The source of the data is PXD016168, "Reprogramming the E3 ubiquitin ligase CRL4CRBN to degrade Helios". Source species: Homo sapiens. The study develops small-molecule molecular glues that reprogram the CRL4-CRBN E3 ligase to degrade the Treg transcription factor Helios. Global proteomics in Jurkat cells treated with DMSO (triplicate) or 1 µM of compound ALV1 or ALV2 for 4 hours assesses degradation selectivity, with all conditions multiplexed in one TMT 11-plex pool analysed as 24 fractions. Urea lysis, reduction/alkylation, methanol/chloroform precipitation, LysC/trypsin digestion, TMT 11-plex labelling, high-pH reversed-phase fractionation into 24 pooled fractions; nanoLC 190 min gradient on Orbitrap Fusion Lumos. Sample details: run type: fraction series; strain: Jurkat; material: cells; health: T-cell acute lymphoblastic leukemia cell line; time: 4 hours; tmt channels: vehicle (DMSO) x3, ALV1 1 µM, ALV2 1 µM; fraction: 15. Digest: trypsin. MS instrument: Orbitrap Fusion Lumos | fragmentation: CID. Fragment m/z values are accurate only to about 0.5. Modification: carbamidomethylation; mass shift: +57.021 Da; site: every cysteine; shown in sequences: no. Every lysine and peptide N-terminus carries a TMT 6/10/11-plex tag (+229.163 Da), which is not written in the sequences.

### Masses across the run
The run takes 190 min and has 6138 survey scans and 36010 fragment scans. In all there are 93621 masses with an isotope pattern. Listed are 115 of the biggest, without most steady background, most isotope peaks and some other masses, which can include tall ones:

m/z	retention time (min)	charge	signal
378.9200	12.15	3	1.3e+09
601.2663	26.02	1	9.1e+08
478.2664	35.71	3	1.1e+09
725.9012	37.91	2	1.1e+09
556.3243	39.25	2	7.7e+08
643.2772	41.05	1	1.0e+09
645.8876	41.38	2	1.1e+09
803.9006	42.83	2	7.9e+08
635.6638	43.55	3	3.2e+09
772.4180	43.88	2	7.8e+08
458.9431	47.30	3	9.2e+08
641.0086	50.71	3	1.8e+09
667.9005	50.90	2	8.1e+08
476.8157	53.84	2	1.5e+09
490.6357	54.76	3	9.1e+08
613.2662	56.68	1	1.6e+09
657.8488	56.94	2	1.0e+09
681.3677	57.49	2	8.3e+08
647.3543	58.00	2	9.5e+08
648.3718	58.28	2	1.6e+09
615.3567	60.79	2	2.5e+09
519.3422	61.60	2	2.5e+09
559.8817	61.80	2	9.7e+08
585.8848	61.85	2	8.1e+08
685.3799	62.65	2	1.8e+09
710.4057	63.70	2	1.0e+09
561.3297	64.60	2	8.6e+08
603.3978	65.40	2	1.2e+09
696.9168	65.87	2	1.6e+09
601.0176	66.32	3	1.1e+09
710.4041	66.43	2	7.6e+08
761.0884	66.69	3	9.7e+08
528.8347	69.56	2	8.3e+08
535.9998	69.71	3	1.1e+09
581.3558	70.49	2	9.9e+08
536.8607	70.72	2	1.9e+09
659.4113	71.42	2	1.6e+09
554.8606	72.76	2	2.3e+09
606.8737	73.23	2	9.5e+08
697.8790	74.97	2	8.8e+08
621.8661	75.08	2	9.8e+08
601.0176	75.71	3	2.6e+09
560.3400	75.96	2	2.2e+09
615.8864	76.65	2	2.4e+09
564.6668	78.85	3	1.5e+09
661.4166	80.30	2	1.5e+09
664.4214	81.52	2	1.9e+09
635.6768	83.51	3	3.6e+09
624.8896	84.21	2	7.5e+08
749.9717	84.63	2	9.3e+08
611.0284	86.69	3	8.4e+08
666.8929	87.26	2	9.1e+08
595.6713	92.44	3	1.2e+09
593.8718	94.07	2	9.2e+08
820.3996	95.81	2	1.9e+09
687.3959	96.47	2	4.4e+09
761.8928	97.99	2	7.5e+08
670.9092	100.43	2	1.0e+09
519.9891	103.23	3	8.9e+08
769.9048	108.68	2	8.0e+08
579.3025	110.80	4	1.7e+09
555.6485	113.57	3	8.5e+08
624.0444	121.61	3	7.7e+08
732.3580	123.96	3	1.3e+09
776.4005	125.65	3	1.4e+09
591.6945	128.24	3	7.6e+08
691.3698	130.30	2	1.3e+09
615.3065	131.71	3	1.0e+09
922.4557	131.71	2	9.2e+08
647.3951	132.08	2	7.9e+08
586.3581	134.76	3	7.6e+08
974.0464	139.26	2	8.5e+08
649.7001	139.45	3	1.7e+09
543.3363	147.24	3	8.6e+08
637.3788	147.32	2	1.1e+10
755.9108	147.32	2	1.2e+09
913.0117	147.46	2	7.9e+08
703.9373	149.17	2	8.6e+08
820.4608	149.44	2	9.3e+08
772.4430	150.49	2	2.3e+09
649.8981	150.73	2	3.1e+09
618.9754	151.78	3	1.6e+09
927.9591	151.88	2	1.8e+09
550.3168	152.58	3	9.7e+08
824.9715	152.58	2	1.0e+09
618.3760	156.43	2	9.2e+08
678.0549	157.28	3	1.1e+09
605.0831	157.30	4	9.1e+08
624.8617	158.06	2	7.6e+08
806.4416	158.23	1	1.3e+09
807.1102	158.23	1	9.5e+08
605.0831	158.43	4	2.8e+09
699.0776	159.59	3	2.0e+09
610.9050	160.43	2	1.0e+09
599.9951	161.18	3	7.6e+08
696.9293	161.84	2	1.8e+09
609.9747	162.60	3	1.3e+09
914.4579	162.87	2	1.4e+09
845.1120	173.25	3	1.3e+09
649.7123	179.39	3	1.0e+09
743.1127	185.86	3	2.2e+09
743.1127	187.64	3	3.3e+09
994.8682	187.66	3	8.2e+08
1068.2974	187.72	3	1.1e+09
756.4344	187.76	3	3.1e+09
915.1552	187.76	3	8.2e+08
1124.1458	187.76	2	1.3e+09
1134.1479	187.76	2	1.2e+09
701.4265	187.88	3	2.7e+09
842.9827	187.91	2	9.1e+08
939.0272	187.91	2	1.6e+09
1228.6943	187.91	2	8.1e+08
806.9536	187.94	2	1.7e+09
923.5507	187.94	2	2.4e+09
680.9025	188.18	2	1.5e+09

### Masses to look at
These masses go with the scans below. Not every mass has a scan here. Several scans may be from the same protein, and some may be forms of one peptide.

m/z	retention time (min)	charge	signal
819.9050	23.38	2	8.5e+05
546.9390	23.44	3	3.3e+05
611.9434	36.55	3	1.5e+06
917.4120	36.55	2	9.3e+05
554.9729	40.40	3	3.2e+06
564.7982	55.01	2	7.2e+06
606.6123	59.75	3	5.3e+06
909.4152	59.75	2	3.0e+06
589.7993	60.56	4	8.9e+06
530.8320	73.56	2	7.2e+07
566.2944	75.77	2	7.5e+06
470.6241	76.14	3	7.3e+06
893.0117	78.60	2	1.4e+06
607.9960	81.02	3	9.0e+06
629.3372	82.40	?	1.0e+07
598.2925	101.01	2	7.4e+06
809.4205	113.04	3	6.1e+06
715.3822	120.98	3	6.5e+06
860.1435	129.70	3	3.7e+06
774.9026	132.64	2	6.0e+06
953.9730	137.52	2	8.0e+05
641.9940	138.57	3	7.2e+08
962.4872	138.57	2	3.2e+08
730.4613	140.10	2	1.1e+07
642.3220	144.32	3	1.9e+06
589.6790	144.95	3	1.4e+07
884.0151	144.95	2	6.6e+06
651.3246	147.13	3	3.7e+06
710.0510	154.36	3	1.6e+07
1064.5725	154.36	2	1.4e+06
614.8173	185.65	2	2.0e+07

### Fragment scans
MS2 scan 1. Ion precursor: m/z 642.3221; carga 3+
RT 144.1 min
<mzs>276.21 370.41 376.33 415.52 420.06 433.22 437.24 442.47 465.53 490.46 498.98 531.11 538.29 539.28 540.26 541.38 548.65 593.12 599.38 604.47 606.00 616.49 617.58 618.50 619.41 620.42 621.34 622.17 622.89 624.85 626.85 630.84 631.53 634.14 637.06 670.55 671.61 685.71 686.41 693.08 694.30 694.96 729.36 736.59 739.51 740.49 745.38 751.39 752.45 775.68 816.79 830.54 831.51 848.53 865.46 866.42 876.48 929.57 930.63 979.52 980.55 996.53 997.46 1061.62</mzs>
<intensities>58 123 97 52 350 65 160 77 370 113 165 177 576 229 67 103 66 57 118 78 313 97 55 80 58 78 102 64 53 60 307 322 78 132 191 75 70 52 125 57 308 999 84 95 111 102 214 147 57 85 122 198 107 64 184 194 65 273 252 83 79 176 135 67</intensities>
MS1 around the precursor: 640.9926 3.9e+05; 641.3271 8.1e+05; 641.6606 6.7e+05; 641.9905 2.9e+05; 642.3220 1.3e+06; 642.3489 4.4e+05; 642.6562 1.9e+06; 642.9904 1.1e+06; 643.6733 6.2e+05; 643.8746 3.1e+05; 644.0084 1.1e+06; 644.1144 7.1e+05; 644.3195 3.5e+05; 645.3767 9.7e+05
Peptide: LVVECVMNN(deam)VTCTR
Conf.: leaning, 80%
Other contenders: none of these (doubtful, 20%)
Protein: Fatty acid-binding protein 5 (FABP5, Q01469), if the peptide is right
Fragment annotation:
mz,ion
276.21,y2
376.33,y6++
433.22,y7++
442.47,b2
465.53,b6++
498.98,y8++
531.11,b7++
541.38,b3
670.55,b4
693.08,y11++
694.96,b10++
736.59,b11-H2O++
745.38,b11++
751.39,y6
752.45,y6 isotope
830.54,b5
831.51,b5 isotope
865.46,y7
929.57,b6
996.53,y8
997.46,y8 isotope

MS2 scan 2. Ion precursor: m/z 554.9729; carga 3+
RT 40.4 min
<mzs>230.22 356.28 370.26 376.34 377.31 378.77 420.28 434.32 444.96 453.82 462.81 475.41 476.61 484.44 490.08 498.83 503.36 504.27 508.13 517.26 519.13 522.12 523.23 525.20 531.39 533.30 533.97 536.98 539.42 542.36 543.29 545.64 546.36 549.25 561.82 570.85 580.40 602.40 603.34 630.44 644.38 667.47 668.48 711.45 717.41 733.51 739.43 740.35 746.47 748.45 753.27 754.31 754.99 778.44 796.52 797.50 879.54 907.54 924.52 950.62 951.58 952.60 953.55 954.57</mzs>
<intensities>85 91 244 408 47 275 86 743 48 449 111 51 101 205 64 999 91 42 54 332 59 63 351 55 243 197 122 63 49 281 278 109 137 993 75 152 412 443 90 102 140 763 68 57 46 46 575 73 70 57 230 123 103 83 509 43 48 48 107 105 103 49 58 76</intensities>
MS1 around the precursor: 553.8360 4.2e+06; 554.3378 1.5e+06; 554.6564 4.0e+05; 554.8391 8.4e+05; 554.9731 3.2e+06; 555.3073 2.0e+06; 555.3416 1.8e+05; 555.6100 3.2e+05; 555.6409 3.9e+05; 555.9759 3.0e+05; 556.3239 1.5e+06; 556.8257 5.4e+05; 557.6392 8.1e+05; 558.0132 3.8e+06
Peptide: CIVHQESGFK
Conf.: confident, 99%
Other contenders: none
Protein: Microtubule-actin cross-linking factor 1, isoforms 1/2/3/4/5 (MACF1, Q9UPN3)
Fragment annotation:
mz,ion
370.26,b4++
376.34,y1
377.31,y1 isotope
434.32,b5++
462.81,y6++
475.41,a2
498.83,b6++
503.36,b2
523.23,y2
531.39,y7++
533.30,b7-H2O++
542.36,b7++
549.25,parent-H2O+++
561.82,b8-H2O++
570.85,b8++
580.40,y3
602.40,b3
603.34,b3 isotope
644.38,b9++
667.47,y4
668.48,y4 isotope
711.45,a4
739.43,b4
740.35,b4 isotope
778.44,y5-H2O
796.52,y5
797.50,y5 isotope
907.54,y6-NH3
924.52,y6

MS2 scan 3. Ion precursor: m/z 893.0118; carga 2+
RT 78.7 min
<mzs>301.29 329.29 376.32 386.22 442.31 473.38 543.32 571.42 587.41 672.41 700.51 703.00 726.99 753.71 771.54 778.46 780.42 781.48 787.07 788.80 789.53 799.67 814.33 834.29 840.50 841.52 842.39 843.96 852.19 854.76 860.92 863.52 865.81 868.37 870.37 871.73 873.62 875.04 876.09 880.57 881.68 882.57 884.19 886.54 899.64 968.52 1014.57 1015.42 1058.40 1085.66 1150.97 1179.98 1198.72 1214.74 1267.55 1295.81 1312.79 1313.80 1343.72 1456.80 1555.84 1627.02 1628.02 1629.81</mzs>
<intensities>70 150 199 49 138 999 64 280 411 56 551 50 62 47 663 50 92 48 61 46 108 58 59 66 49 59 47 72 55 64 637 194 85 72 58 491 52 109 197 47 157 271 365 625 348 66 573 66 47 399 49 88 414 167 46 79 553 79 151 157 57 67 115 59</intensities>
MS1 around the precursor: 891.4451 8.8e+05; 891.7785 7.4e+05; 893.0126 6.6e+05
Peptide: VLEEAN(deam)QAINPK
Conf.: confident, 98%
Other contenders: none
Protein: Probable ATP-dependent RNA helicase DDX17 (DDX17, Q92841)
Fragment annotation:
mz,ion
301.29,a1
329.29,b1
376.32,y1
442.31,b2
473.38,y2
571.42,b3
587.41,y3
700.51,y4
771.54,y5 or b5
868.37,b6-H2O
881.68,y6-H2O
882.57,y6-NH3
884.19,parent-H2O++
886.54,b6
899.64,y6
1014.57,y7 or b7
1085.66,y8
1198.72,b9
1214.74,y9
1295.81,b10-NH3
1312.79,b10
1313.80,b10 isotope
1343.72,y10
1456.80,y11

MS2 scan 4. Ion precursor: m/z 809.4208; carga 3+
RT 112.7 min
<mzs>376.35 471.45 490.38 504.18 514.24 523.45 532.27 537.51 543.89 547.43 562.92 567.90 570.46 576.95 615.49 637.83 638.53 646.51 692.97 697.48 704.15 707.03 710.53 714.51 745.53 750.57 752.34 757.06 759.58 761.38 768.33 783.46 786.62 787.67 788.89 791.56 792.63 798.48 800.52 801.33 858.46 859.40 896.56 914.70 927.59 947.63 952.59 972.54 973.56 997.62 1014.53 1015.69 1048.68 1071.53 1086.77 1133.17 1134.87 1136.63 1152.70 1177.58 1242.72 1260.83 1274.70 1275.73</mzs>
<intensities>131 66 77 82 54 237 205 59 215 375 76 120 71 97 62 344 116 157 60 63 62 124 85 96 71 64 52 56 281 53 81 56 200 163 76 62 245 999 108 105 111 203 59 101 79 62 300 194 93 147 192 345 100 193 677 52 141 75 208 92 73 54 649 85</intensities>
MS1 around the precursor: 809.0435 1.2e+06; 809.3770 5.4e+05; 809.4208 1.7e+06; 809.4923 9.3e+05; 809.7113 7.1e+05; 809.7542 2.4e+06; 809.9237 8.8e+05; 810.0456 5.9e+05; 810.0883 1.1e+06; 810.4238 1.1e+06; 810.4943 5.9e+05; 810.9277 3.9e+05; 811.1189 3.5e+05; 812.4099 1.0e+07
Peptide: SLGQVSLTHPYSECDFK
Conf.: confident, 99%
Other contenders: none
Protein: Microtubule-actin cross-linking factor 1, isoforms 1/2/3/4/5 (MACF1, Q9UPN3)
Fragment annotation:
mz,ion
376.35,y1
523.45,y2
567.90,b9-H2O++
576.95,b9++
615.49,b4
637.83,y8++
638.53,y3
714.51,b5
750.57,b12++
757.06,y10++
783.46,b6-H2O
798.48,y4
896.56,b7-H2O
914.70,b7
927.59,y5
952.59,b15++
997.62,b8-H2O
1014.53,y6
1015.69,b8
1152.70,b9
1177.58,y7
1274.70,y8
1275.73,y8 isotope

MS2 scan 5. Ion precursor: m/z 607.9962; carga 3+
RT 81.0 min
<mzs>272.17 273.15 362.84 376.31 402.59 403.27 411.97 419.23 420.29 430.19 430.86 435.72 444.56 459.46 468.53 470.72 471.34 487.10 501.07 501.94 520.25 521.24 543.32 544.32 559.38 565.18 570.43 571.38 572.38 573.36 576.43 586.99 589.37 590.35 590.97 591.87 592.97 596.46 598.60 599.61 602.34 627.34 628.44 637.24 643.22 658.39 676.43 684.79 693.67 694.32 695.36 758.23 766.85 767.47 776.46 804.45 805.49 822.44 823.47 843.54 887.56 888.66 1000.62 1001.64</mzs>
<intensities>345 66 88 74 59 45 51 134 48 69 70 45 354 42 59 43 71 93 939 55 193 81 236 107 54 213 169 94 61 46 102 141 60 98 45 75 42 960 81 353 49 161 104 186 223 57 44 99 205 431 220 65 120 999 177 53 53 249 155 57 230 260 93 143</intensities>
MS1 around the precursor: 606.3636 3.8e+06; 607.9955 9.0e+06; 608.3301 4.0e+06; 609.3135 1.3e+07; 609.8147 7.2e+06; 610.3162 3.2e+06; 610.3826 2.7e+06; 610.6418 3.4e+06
Peptide: VAAVGPYIQSSTM(ox)PR
Conf.: confident, 99%
Other contenders: none
Protein: Apoptosis-stimulating of p53 protein 2 (TP53BP2, Q13625)
Fragment annotation:
mz,ion
272.17,y2
362.84,b6++
419.23,y3
420.29,y3 isotope
444.56,b7++
471.34,b3
501.07,b8++
520.25,y4
521.24,y4 isotope
565.18,b9++
570.43,b4
598.60,y10++
599.61,b10-H2O++
694.32,y6
695.36,y6 isotope
822.44,y7
823.47,y7 isotope
887.56,b7
1000.62,b8

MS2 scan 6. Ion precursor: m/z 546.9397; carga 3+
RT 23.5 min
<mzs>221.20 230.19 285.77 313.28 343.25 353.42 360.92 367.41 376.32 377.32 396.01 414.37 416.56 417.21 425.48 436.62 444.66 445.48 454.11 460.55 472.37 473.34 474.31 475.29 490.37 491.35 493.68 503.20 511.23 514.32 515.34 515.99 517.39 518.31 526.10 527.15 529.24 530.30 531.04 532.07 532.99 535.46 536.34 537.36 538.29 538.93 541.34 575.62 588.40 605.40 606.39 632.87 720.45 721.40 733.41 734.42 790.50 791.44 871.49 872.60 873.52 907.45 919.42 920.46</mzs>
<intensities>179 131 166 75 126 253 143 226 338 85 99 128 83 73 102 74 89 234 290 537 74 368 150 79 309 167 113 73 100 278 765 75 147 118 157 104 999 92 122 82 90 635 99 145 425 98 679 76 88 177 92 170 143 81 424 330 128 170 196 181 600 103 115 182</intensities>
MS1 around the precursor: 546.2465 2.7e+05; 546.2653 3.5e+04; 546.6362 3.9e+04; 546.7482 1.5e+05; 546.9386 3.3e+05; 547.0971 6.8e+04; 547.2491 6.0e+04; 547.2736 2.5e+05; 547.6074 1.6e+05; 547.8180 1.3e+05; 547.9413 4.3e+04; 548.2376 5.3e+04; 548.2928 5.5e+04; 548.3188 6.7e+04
Peptide: ENPYGEDDNK
Conf.: confident, 99%
Other contenders: none
Protein: Integrator complex subunit 14 (INTS14, Q96SY0)
Fragment annotation:
mz,ion
360.92,y4++
376.32,y1
377.32,y1 isotope
396.01,b5++
425.48,y5++
454.11,y6++
460.55,b6++
472.37,y2-H2O
473.34,b2
474.31,b2 isotope
490.37,y2
535.46,y7++
541.34,parent-H2O+++
588.40,y3-NH3
605.40,y3
606.39,y3 isotope
720.45,y4
721.40,y4 isotope
733.41,b4
790.50,b5
919.42,b6

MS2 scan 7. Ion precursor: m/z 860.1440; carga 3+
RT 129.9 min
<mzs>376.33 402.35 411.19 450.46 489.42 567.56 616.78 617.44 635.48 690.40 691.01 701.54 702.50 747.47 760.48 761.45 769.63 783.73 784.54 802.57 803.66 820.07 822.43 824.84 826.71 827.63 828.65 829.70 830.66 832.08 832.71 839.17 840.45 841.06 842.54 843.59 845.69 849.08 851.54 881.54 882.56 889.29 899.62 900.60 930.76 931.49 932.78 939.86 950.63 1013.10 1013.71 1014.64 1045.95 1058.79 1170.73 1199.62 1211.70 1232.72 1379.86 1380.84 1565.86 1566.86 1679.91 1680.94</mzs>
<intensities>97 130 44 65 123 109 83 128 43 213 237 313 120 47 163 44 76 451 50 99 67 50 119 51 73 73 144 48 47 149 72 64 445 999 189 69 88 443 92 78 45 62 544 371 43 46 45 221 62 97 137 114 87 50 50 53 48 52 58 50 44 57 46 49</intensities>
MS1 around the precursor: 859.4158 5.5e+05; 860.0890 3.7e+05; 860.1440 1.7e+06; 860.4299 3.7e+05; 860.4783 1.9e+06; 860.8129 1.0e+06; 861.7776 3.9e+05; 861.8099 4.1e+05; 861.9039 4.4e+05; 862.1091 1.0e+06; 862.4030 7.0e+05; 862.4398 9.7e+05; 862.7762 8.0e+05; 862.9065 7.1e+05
Peptide: KTDNSEVFWNPTPDIK
Conf.: confident, 99%
Other contenders: none
Protein: Oxysterol-binding protein-related protein 8 (OSBPL8, Q9BZF1)
Fragment annotation:
mz,ion
376.33,y1
489.42,y2
567.56,b6++
616.78,b7++
690.40,b8++
701.54,y4
702.50,y4 isotope
783.73,b9++
802.57,y5
822.43,y12-H2O++
840.45,b10++
881.54,y6-H2O
889.29,b11++
899.62,y6
900.60,y6 isotope
930.76,b12-H2O++
939.86,b12++
1013.71,y7
1045.95,b14++
1199.62,y8
1232.72,b7
1379.86,b8
1380.84,b8 isotope
1565.86,b9
1679.91,b10
1680.94,b10 isotope

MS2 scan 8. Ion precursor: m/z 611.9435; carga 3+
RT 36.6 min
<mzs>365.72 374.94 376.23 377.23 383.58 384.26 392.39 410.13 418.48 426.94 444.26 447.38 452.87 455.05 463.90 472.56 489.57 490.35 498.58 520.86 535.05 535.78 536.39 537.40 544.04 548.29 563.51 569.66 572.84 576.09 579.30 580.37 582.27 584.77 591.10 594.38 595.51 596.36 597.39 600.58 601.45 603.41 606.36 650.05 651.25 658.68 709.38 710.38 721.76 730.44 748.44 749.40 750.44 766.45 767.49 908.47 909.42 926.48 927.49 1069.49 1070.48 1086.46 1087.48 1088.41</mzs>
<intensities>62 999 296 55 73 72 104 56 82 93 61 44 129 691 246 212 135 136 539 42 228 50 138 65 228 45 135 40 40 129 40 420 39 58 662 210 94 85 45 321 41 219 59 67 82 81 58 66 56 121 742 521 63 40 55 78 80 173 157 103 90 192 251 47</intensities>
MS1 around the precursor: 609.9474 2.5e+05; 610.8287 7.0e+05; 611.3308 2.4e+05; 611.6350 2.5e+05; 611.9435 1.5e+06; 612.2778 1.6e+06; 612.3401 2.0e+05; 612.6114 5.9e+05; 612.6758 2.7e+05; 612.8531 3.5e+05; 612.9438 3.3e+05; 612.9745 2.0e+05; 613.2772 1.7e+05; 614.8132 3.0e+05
Peptide: M(ox)AFNGCCPDCK
Conf.: confident, 99%
Other contenders: none
Protein: Anaphase-promoting complex subunit 11 (ANAPC11, Q9NYG5)
Fragment annotation:
mz,ion
374.94,y4++ or b5-H2O++
376.23,y1
455.05,y5++
463.90,b6++
535.05,y6++ or b7-H2O++
536.39,y2
537.40,y2 isotope
544.04,b7++
563.51,y7++
650.05,b9++
651.25,y3
709.38,b4
748.44,y4
766.45,b5
909.42,b6-NH3
926.48,b6
1069.49,b7-NH3
1086.46,b7

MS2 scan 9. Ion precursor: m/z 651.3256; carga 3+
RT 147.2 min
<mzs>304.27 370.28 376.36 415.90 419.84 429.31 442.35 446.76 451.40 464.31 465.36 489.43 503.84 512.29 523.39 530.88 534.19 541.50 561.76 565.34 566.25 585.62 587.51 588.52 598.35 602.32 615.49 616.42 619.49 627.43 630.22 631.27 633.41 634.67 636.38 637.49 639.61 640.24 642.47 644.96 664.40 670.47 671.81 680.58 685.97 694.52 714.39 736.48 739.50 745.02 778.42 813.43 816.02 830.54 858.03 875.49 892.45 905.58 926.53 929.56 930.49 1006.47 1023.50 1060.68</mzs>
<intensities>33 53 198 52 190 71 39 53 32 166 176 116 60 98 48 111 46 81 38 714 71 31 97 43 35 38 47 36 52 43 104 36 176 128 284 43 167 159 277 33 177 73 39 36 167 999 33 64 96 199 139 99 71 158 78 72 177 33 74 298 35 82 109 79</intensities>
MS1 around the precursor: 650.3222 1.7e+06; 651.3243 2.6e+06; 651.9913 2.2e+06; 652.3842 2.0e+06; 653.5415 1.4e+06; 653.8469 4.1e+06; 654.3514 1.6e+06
Peptide: LVVECVMNNVTCT(fo)R
Conf.: fairly confident, 85%
Other contenders: none of these (doubtful, 15%)
Protein: Fatty acid-binding protein 5 (FABP5, Q01469)
Fragment annotation:
mz,ion
304.27,y2
442.35,b2
446.76,y7++
464.31,y3
465.36,b6++
512.29,y8++
530.88,b7++
541.50,b3
561.76,y9++
565.34,y4
566.25,y4 isotope
644.96,b9++
664.40,y5
670.47,b4
694.52,b10++
745.02,b11++
778.42,y6
830.54,b5
892.45,y7
929.56,b6
930.49,b6 isotope
1006.47,y8-NH3
1023.50,y8
1060.68,b7

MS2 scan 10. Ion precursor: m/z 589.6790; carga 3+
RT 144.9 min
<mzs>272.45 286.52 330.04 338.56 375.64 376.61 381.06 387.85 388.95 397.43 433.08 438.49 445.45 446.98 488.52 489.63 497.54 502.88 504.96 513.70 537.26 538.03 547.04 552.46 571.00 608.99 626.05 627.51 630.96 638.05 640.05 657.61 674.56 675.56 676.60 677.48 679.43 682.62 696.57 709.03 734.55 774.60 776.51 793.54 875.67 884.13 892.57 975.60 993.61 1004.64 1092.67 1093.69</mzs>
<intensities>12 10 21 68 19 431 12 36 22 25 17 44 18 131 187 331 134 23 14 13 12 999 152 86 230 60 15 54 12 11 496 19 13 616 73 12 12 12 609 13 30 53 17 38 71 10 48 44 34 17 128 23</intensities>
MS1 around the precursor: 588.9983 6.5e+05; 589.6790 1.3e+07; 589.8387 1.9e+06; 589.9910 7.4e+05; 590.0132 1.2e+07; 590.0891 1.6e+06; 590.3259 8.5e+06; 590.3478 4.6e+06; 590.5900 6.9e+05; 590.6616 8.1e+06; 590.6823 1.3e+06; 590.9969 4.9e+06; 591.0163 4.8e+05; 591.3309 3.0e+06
Peptide: SYAQNVTVWIK
Conf.: confident, 99%
Other contenders: none
Protein: Integrator complex subunit 14 (INTS14, Q96SY0)
Fragment annotation:
mz,ion
338.56,y3++
376.61,y1
387.85,y4++
397.43,b5++
446.98,b6++
489.63,y2
497.54,b7++
538.03,b8-H2O++
547.04,b8++
608.99,y8++
640.05,b9++
675.56,y3
676.60,y3 isotope
696.57,b10++
774.60,y4
793.54,b5
875.67,y5
892.57,b6
975.60,b7-H2O
993.61,b7
1092.67,b8
1093.69,b8 isotope

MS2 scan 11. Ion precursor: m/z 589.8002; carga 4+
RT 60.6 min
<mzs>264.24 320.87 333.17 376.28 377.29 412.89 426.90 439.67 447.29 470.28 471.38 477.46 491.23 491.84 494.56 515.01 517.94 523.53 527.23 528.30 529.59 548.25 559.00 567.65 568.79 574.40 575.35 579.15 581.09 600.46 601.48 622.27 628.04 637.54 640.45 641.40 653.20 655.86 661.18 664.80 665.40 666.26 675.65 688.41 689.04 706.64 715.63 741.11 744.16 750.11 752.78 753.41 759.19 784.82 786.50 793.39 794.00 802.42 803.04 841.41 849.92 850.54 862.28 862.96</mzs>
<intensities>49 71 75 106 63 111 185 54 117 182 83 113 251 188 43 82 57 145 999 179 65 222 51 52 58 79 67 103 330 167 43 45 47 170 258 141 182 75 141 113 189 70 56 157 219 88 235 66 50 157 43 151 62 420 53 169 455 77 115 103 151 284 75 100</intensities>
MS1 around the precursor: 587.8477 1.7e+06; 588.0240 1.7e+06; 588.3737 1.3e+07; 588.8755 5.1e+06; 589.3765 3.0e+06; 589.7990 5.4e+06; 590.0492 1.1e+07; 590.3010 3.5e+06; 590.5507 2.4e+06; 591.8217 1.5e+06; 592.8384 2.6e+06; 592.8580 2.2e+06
Peptide: QLEDHEAFETSSLIGHSAR
Conf.: confident, 99%
Other contenders: none
Protein: F-box/WD repeat-containing protein 2 (FBXW2, Q9UKT8)
Fragment annotation:
mz,ion
264.24,y5++
333.17,y3
426.90,b5++
470.28,y4
515.01,y10++
527.23,y5
528.30,y5 isotope
548.25,y15+++
600.46,b3 or b8++
640.45,y6
641.40,y6 isotope
653.20,y12++
664.80,b9++
688.41,y13++
715.63,b10++ or b4
750.11,b11-H2O++
753.41,y7
759.19,b11++
802.42,b12++

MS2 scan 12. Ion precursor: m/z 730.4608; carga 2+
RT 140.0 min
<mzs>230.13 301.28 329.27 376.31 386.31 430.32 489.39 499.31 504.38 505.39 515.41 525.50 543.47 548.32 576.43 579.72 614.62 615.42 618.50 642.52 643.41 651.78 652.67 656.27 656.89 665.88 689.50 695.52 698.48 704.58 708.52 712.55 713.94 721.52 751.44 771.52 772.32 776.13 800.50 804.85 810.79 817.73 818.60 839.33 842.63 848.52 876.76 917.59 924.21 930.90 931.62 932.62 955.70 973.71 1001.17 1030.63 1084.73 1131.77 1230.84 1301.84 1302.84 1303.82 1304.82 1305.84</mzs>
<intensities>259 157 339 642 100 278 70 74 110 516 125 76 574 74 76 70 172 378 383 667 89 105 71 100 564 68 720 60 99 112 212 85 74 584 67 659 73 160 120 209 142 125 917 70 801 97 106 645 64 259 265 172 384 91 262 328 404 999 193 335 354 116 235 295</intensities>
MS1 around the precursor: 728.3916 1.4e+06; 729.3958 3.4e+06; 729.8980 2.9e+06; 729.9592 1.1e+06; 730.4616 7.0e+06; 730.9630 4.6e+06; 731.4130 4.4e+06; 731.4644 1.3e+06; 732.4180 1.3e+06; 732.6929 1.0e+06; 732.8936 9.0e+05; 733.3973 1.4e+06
Peptide: VTLVEAIEK
Conf.: confident, 99%
Other contenders: none
Protein: Microtubule-actin cross-linking factor 1, isoforms 1/2/3/4/5 (MACF1, Q9UPN3)
Fragment annotation:
mz,ion
301.28,a1
329.27,b1
376.31,y1
430.32,b2
505.39,y2
515.41,a3
525.50,b3-H2O
543.47,b3
618.50,y3
642.52,b4
643.41,b4 isotope
689.50,y4
721.52,parent-H2O++
771.52,b5
772.32,b5 isotope
800.50,y5-H2O
818.60,y5
842.63,b6
917.59,y6
955.70,b7
1030.63,y7
1084.73,b8
1131.77,y8

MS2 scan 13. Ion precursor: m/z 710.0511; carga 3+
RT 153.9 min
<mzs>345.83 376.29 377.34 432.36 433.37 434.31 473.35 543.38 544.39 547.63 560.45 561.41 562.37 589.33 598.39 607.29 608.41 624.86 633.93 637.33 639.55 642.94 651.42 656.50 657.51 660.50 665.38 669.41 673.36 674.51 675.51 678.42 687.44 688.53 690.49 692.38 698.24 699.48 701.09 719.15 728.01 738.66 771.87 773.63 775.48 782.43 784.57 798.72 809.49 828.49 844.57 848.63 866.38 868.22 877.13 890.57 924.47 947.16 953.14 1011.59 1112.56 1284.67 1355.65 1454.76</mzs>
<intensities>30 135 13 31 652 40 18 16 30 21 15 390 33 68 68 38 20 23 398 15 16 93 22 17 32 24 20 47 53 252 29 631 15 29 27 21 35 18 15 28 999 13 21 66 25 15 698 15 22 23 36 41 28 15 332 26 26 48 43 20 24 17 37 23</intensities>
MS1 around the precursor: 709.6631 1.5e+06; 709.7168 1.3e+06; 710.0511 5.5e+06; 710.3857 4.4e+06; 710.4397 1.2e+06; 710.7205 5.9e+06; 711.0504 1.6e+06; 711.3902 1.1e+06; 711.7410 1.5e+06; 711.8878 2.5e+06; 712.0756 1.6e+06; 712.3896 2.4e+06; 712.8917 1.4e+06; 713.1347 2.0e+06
Peptide: FMETADSTTAAVLQGK
Conf.: confident, 99%
Other contenders: none
Protein: Microtubule-actin cross-linking factor 1, isoforms 1/2/3/4/5 (MACF1, Q9UPN3)
Fragment annotation:
mz,ion
376.29,y1
433.37,y2
434.31,y2 isotope
544.39,y3-NH3
561.41,y3
562.37,y3 isotope
598.39,b9-H2O++
607.29,b9++
633.93,b10-H2O++
637.33,b3
642.94,b10++
651.42,y11-H2O++
657.51,y4-NH3
660.50,y11++
669.41,b11-H2O++
674.51,y4
675.51,y4 isotope
678.42,b11++
728.01,b12++
773.63,y5
775.48,b13-H2O++
784.57,b13++
809.49,b5
844.57,y6
848.63,b14++
877.13,b15++
924.47,b6
1011.59,b7
1112.56,b8
1284.67,b10
1355.65,b11
1454.76,b12

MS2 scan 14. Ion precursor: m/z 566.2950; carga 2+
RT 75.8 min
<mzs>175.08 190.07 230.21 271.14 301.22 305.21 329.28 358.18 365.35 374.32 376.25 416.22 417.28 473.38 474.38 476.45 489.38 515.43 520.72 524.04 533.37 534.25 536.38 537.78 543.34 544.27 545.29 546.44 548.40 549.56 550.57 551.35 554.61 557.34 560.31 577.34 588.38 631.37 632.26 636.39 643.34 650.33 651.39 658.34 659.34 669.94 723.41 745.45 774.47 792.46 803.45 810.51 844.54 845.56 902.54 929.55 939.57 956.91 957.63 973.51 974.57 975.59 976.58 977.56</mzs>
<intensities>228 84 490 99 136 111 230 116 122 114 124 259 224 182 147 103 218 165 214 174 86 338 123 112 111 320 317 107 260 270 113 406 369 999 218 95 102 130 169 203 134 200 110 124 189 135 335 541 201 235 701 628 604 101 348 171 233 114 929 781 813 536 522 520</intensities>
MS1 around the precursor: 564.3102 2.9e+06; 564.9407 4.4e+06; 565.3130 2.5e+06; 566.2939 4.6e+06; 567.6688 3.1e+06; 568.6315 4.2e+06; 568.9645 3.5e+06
Peptide: VCFSSFR
Conf.: leaning, 80%
Other contenders: none of these (doubtful, 20%)
Protein: Fanconi anemia group B protein (FANCB, Q8NB91), if the peptide is right
Fragment annotation:
mz,ion
175.08,y1
305.21,y2-NH3
329.28,b1
489.38,b2
557.34,parent-H2O++
636.39,b3
643.34,y5
723.41,b4
792.46,b5-H2O
803.45,y6
810.51,b5
929.55,a6
939.57,b6-H2O
957.63,b6

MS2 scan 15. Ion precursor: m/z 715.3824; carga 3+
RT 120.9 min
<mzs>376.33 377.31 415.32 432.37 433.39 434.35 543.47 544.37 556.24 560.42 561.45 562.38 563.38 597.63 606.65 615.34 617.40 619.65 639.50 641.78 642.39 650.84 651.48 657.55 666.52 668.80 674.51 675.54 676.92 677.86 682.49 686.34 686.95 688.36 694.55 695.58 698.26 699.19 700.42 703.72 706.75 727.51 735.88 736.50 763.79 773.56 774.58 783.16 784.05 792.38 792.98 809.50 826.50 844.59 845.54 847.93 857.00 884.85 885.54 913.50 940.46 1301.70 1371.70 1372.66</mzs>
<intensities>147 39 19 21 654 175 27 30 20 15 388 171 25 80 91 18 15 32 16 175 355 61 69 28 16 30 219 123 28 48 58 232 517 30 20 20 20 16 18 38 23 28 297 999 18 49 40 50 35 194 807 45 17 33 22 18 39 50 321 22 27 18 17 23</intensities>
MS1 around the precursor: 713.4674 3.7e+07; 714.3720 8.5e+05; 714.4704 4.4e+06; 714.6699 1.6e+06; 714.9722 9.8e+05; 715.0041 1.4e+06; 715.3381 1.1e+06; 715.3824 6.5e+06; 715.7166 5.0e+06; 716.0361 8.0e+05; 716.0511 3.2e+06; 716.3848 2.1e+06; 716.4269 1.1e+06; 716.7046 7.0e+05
Compared with scan 13, the neutral mass is about 15.99 Da heavier. Recurring here: scan 13's y1, y2, y3, y4, y5 and y6. Shifted by that mass, divided by the ion's charge: scan 13's b6 to 940.46, b10++ to 650.84, b11 to 1371.70, b11++ to 686.34, b12++ to 735.88.
Peptide: FM(ox)ETADSTTAAVLQGK
Conf.: confident, 99%
Other contenders: none
Protein: Microtubule-actin cross-linking factor 1, isoforms 1/2/3/4/5 (MACF1, Q9UPN3)
Fragment annotation:
mz,ion
376.33,y1
377.31,b1
433.39,y2
434.35,y2 isotope
543.47,y3-H2O
544.37,y3-NH3
561.45,y3
562.38,y3 isotope
606.65,b9-H2O++
641.78,b10-H2O++
650.84,b10++
657.55,y4-NH3
674.51,y4
675.54,y4 isotope
686.34,b11++
735.88,b12++
773.56,y5
792.38,b13++
844.59,y6
845.54,y6 isotope
940.46,b6
1371.70,b11

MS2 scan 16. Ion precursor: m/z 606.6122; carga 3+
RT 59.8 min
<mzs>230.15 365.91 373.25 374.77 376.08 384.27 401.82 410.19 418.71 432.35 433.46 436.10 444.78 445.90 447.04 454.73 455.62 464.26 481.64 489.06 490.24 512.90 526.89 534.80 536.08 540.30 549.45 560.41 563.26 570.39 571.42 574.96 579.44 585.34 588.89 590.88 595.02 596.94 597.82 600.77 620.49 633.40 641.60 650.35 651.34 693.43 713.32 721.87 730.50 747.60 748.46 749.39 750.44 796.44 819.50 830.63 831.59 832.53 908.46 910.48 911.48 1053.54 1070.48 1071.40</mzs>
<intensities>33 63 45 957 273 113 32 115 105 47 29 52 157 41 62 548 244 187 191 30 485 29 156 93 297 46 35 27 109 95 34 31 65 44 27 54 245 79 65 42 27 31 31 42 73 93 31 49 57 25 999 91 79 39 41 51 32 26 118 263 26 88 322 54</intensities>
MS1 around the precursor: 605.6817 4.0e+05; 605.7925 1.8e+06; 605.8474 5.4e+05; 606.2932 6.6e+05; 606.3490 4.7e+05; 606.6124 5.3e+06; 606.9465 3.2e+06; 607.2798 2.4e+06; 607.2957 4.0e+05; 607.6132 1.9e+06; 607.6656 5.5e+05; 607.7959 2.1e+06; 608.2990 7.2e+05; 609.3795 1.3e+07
Compared with scan 8, the neutral mass is about 15.99 Da lighter. The peaks in common include scan 8's y3, y4, y5++ and y7++. Shifted by that mass, divided by the ion's charge: scan 8's b4 to 693.43, b6 to 910.48, b7 to 1070.48, b7++ to 536.08.
Peptide: MAFNGCCPDCK
Conf.: confident, 99%
Other contenders: none
Protein: Anaphase-promoting complex subunit 11 (ANAPC11, Q9NYG5)
Fragment annotation:
mz,ion
374.77,y4++
376.08,b5++
432.35,b2
454.73,y5++
526.89,b7-H2O++
534.80,y6++
536.08,b7++
563.26,y7++
579.44,b3
620.49,y8++
651.34,y3
693.43,b4
721.87,b10++
730.50,y4-H2O
748.46,y4
749.39,y4 isotope
908.46,y5
910.48,b6
911.48,b6 isotope
1070.48,b7
1071.40,b7 isotope

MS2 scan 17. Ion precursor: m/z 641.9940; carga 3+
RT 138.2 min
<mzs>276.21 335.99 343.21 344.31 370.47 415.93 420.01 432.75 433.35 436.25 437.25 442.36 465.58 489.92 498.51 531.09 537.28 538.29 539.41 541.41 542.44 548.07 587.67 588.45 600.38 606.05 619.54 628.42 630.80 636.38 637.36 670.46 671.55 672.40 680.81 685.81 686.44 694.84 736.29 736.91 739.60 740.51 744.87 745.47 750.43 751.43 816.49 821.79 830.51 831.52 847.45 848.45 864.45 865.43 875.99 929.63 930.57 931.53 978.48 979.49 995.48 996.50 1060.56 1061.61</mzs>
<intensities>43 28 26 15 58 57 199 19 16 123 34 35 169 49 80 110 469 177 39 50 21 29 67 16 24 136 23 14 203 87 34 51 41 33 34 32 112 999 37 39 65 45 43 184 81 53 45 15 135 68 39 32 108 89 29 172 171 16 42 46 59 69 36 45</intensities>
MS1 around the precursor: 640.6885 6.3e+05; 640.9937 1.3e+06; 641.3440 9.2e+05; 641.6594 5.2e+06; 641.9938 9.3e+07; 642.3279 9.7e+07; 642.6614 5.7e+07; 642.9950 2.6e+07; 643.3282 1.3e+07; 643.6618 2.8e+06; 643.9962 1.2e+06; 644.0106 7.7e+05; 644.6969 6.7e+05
Compared with scan 9, this peptide measures about 27.99 Da lighter. The peaks in common include scan 9's b3, b4, b5, b6, b6++, b7, b7++ and b10++. Moved by the same mass: that scan's y2 to 276.21, y3 to 436.25, y4 to 537.28, y5 to 636.38, y6 to 750.43.
Peptide: LVVECVMNNVTCTR
Conf.: confident, 99%
Other contenders: none
Protein: Fatty acid-binding protein 5 (FABP5, Q01469)
Fragment annotation:
mz,ion
276.21,y2
343.21,b1
436.25,y3
437.25,y3 isotope
442.36,b2
465.58,b6++
498.51,y8++
531.09,b7++
537.28,y4
538.29,y4 isotope
541.41,b3
542.44,b3 isotope
636.38,y5
637.36,y5 isotope
670.46,b4
694.84,b10++
750.43,y6
830.51,b5
831.52,b5 isotope
847.45,y7-NH3
864.45,y7
929.63,b6
978.48,y8-NH3
995.48,y8
1060.56,b7

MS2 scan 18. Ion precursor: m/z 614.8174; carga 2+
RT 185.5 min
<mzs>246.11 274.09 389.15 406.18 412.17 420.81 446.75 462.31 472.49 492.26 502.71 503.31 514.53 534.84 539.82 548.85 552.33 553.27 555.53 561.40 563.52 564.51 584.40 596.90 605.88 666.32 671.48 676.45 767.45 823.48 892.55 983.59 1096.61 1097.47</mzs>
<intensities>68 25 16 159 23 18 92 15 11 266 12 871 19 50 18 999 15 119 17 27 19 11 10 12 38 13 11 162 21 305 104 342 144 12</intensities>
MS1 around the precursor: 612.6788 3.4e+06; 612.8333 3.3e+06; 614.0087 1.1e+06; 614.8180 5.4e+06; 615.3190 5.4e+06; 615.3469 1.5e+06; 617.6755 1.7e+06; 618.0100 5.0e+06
Peptide: MTTLFCIN
Conf.: confident, 99%
Other contenders: none
Protein: Serine/threonine-protein phosphatase 2A 65 kDa regulatory subunit A alpha isoform (PPP2R1A, P30153) (or a close relative)
Fragment annotation:
mz,ion
246.11,y2
406.18,y3
462.31,b2
553.27,y4
605.88,parent-H2O++
676.45,b4
767.45,y6
823.48,b5
983.59,b6
1096.61,b7
1097.47,b7 isotope

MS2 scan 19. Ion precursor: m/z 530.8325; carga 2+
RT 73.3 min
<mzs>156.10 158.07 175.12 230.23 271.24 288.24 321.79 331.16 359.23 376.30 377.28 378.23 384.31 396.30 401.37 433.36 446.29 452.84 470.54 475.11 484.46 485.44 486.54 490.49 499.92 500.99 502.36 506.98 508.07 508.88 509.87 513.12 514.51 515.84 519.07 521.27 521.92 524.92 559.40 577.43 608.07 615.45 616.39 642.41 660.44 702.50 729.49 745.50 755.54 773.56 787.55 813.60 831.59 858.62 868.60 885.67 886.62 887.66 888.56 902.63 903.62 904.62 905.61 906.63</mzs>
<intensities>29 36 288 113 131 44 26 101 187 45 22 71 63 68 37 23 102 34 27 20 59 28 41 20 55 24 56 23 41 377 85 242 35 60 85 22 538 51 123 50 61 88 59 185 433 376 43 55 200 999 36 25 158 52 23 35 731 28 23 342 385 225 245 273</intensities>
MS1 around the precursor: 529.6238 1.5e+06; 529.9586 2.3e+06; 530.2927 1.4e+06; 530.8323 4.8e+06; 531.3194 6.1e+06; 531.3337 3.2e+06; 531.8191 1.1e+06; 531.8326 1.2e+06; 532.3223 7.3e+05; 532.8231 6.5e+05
Peptide: ESLTLLR
Conf.: confident, 99%
Other contenders: none
Protein: Ubiquitin thioesterase otulin (OTULIN, Q96BN8)
Fragment annotation:
mz,ion
158.07,y1-NH3
175.12,y1
271.24,y2-NH3
288.24,y2
331.16,a1
359.23,b1
384.31,y3-NH3
401.37,y3
446.29,b2
484.46,y4-H2O
502.36,y4
521.92,parent-H2O++
559.40,b3
615.45,y5
642.41,b4-H2O
660.44,b4
702.50,y6
745.50,a5
755.54,b5-H2O
773.56,b5
858.62,a6
868.60,b6-H2O
886.62,b6
887.66,b6 isotope

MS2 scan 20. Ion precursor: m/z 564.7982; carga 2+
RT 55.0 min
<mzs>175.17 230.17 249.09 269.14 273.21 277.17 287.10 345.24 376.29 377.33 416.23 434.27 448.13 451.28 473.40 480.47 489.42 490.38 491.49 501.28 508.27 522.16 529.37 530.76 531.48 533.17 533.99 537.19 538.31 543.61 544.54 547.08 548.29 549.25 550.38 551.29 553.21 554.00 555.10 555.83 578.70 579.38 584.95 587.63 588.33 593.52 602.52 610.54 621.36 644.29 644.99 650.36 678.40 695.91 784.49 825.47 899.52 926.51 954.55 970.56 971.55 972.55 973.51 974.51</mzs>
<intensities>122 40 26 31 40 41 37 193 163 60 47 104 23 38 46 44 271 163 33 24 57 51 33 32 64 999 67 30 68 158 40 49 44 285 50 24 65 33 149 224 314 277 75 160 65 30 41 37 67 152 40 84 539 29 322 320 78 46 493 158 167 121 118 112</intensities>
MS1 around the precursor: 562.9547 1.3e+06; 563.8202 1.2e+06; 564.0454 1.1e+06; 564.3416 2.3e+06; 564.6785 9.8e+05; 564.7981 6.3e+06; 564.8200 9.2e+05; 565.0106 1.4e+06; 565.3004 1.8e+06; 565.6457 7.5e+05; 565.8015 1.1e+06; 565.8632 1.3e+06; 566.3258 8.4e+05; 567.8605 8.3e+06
Peptide: DYAVFER
Conf.: confident, 99%
Other contenders: none
Protein: FAD-dependent oxidoreductase domain-containing protein 2 (FOXRED2, Q8IWF2)
Fragment annotation:
mz,ion
175.17,y1
287.10,y2-NH3
345.24,b1
434.27,y3-NH3
451.28,y3
508.27,b2
555.83,parent-H2O++
579.38,b3
621.36,y5
678.40,b4
784.49,y6
825.47,b5
926.51,a6
954.55,b6

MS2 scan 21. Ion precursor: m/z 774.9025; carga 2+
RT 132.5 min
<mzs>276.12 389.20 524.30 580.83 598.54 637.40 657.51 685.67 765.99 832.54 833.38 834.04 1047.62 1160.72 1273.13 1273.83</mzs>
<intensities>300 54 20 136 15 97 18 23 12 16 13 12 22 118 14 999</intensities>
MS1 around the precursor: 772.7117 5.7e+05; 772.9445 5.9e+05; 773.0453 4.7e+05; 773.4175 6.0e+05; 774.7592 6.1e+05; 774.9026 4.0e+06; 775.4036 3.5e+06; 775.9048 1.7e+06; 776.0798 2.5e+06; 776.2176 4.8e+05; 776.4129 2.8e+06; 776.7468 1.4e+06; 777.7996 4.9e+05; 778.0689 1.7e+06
Peptide: ENVIM(ox)SQILPC
Conf.: confident, 99%
Other contenders: none
Protein: Serine/threonine-protein phosphatase 2A 65 kDa regulatory subunit A alpha isoform (PPP2R1A, P30153)
Fragment annotation:
mz,ion
276.12,y2
389.20,y3
657.51,a4
685.67,b4
832.54,b5
1047.62,b7
1160.72,b8
1273.83,b9

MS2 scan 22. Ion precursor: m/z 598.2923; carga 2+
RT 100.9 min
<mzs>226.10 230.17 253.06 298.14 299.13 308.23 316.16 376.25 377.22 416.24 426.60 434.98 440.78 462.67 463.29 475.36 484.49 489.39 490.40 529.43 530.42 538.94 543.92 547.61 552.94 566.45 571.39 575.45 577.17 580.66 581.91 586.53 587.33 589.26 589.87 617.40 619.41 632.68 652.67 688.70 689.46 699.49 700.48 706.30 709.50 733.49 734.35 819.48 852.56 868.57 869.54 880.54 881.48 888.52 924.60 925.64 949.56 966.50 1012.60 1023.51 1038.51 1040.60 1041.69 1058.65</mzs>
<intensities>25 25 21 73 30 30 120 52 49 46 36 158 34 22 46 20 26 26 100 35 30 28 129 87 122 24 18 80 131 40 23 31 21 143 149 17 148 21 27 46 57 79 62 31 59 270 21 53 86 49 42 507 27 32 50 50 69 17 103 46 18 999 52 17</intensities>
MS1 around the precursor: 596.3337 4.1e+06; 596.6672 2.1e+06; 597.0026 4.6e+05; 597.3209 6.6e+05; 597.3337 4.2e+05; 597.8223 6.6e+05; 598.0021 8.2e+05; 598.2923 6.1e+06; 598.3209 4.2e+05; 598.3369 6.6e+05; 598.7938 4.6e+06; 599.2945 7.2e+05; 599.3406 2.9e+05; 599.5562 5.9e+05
Peptide: FLENFCH
Conf.: confident, 99%
Other contenders: none
Protein: Sex comb on midleg-like protein 2 (SCML2, Q9UQR0)
Fragment annotation:
mz,ion
298.14,y2-H2O
316.16,y2
463.29,y3
490.40,b2
577.17,y4
589.26,parent-H2O++
619.41,b3
706.30,y5
733.49,b4
734.35,b4 isotope
819.48,y6
852.56,a5
880.54,b5
881.48,b5 isotope
1012.60,a6
1023.51,b6-NH3
1040.60,b6
1041.69,b6 isotope

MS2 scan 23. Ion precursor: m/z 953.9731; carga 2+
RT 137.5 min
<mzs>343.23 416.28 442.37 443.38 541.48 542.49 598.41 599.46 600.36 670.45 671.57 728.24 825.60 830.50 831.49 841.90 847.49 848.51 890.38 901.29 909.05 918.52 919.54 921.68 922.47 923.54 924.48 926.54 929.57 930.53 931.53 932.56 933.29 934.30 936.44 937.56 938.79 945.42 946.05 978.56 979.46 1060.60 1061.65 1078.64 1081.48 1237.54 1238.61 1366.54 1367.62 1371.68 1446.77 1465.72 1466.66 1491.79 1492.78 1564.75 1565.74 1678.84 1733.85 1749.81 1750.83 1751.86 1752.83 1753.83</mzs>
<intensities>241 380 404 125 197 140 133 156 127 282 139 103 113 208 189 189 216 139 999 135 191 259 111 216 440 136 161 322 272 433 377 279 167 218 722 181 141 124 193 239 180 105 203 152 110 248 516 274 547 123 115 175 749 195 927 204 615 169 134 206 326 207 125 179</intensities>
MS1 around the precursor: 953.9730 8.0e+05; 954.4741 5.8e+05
Peptide: LVVECVMNN(-nh3)VTCTR
Conf.: doubtful, 20%
Other contenders: LVVECVMN(-nh3)NVTCTR (doubtful, 20%); none of these (tentative, 60%)
Protein: Fatty acid-binding protein 5 (FABP5, Q01469), if the peptide is right
Fragment annotation under the best match:
mz,ion
343.23,b1
442.37,b2
443.38,b2 isotope
541.48,b3
670.45,b4
671.57,b4 isotope
830.50,b5
847.49,y7
848.51,y7 isotope
929.57,b6
978.56,y8
979.46,y8 isotope
1060.60,b7
1237.54,y10
1366.54,y11
1465.72,y12
1564.75,y13

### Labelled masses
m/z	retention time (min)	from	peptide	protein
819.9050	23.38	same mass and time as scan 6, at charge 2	ENPYGEDDNK	INTS14
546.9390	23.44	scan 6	ENPYGEDDNK	INTS14
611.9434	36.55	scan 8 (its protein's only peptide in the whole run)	M(ox)AFNGCCPDCK	ANAPC11 (rests on one peptide)
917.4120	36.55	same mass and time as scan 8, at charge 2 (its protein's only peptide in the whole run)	M(ox)AFNGCCPDCK	ANAPC11 (rests on one peptide)
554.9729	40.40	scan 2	CIVHQESGFK	MACF1
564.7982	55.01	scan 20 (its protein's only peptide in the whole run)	DYAVFER	FOXRED2 (rests on one peptide)
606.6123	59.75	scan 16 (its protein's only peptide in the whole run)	MAFNGCCPDCK	ANAPC11 (rests on one peptide)
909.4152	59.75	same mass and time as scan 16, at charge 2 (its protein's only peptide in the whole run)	MAFNGCCPDCK	ANAPC11 (rests on one peptide)
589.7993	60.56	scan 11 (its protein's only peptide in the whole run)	QLEDHEAFETSSLIGHSAR	FBXW2 (rests on one peptide)
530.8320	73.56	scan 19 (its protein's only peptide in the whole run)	ESLTLLR	OTULIN (rests on one peptide)
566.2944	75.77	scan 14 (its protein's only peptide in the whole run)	VCFSSFR (uncertain)	FANCB, if the peptide is right (rests on one peptide)
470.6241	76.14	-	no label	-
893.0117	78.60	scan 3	VLEEAN(deam)QAINPK	DDX17
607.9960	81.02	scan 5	VAAVGPYIQSSTM(ox)PR	TP53BP2
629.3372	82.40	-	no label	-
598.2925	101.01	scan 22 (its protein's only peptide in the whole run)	FLENFCH	SCML2 (rests on one peptide)
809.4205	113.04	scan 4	SLGQVSLTHPYSECDFK	MACF1
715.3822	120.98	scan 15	FM(ox)ETADSTTAAVLQGK	MACF1
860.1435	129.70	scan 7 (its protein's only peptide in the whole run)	KTDNSEVFWNPTPDIK	OSBPL8 (rests on one peptide)
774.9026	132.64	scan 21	ENVIM(ox)SQILPC	PPP2R1A
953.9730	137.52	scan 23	LVVECVMNN(-nh3)VTCTR (only a guess)	FABP5, if the peptide is right
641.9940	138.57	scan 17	LVVECVMNNVTCTR	FABP5
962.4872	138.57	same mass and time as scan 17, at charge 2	LVVECVMNNVTCTR	FABP5
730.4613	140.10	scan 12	VTLVEAIEK	MACF1
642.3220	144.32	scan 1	LVVECVMNN(deam)VTCTR (uncertain)	FABP5, if the peptide is right
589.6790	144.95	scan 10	SYAQNVTVWIK	INTS14
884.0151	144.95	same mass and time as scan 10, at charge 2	SYAQNVTVWIK	INTS14
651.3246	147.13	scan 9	LVVECVMNNVTCT(fo)R	FABP5
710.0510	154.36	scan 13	FMETADSTTAAVLQGK	MACF1
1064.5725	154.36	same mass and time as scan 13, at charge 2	FMETADSTTAAVLQGK	MACF1
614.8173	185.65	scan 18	MTTLFCIN	PPP2R1A (or a close relative)

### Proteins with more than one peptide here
- Scans 2, 4, 12, 13 and 15: 4 peptides of Microtubule-actin cross-linking factor 1, isoforms 1/2/3/4/5 (MACF1, Q9UPN3). These scans cover residues 1722-1731, 2745-2753, 2882-2898 and 4179-4194 of its 7388 residues.
- Scans 6 and 10: 2 peptides of Integrator complex subunit 14 (INTS14, Q96SY0). These scans cover residues 377-386 and 398-408 of its 518 residues.
- Scans 18 and 21: 2 peptides of Serine/threonine-protein phosphatase 2A 65 kDa regulatory subunit A alpha isoform (PPP2R1A, P30153). These scans cover residues 319-329 and 499-506 of its 589 residues. 1 of the peptides could also come from a close relative.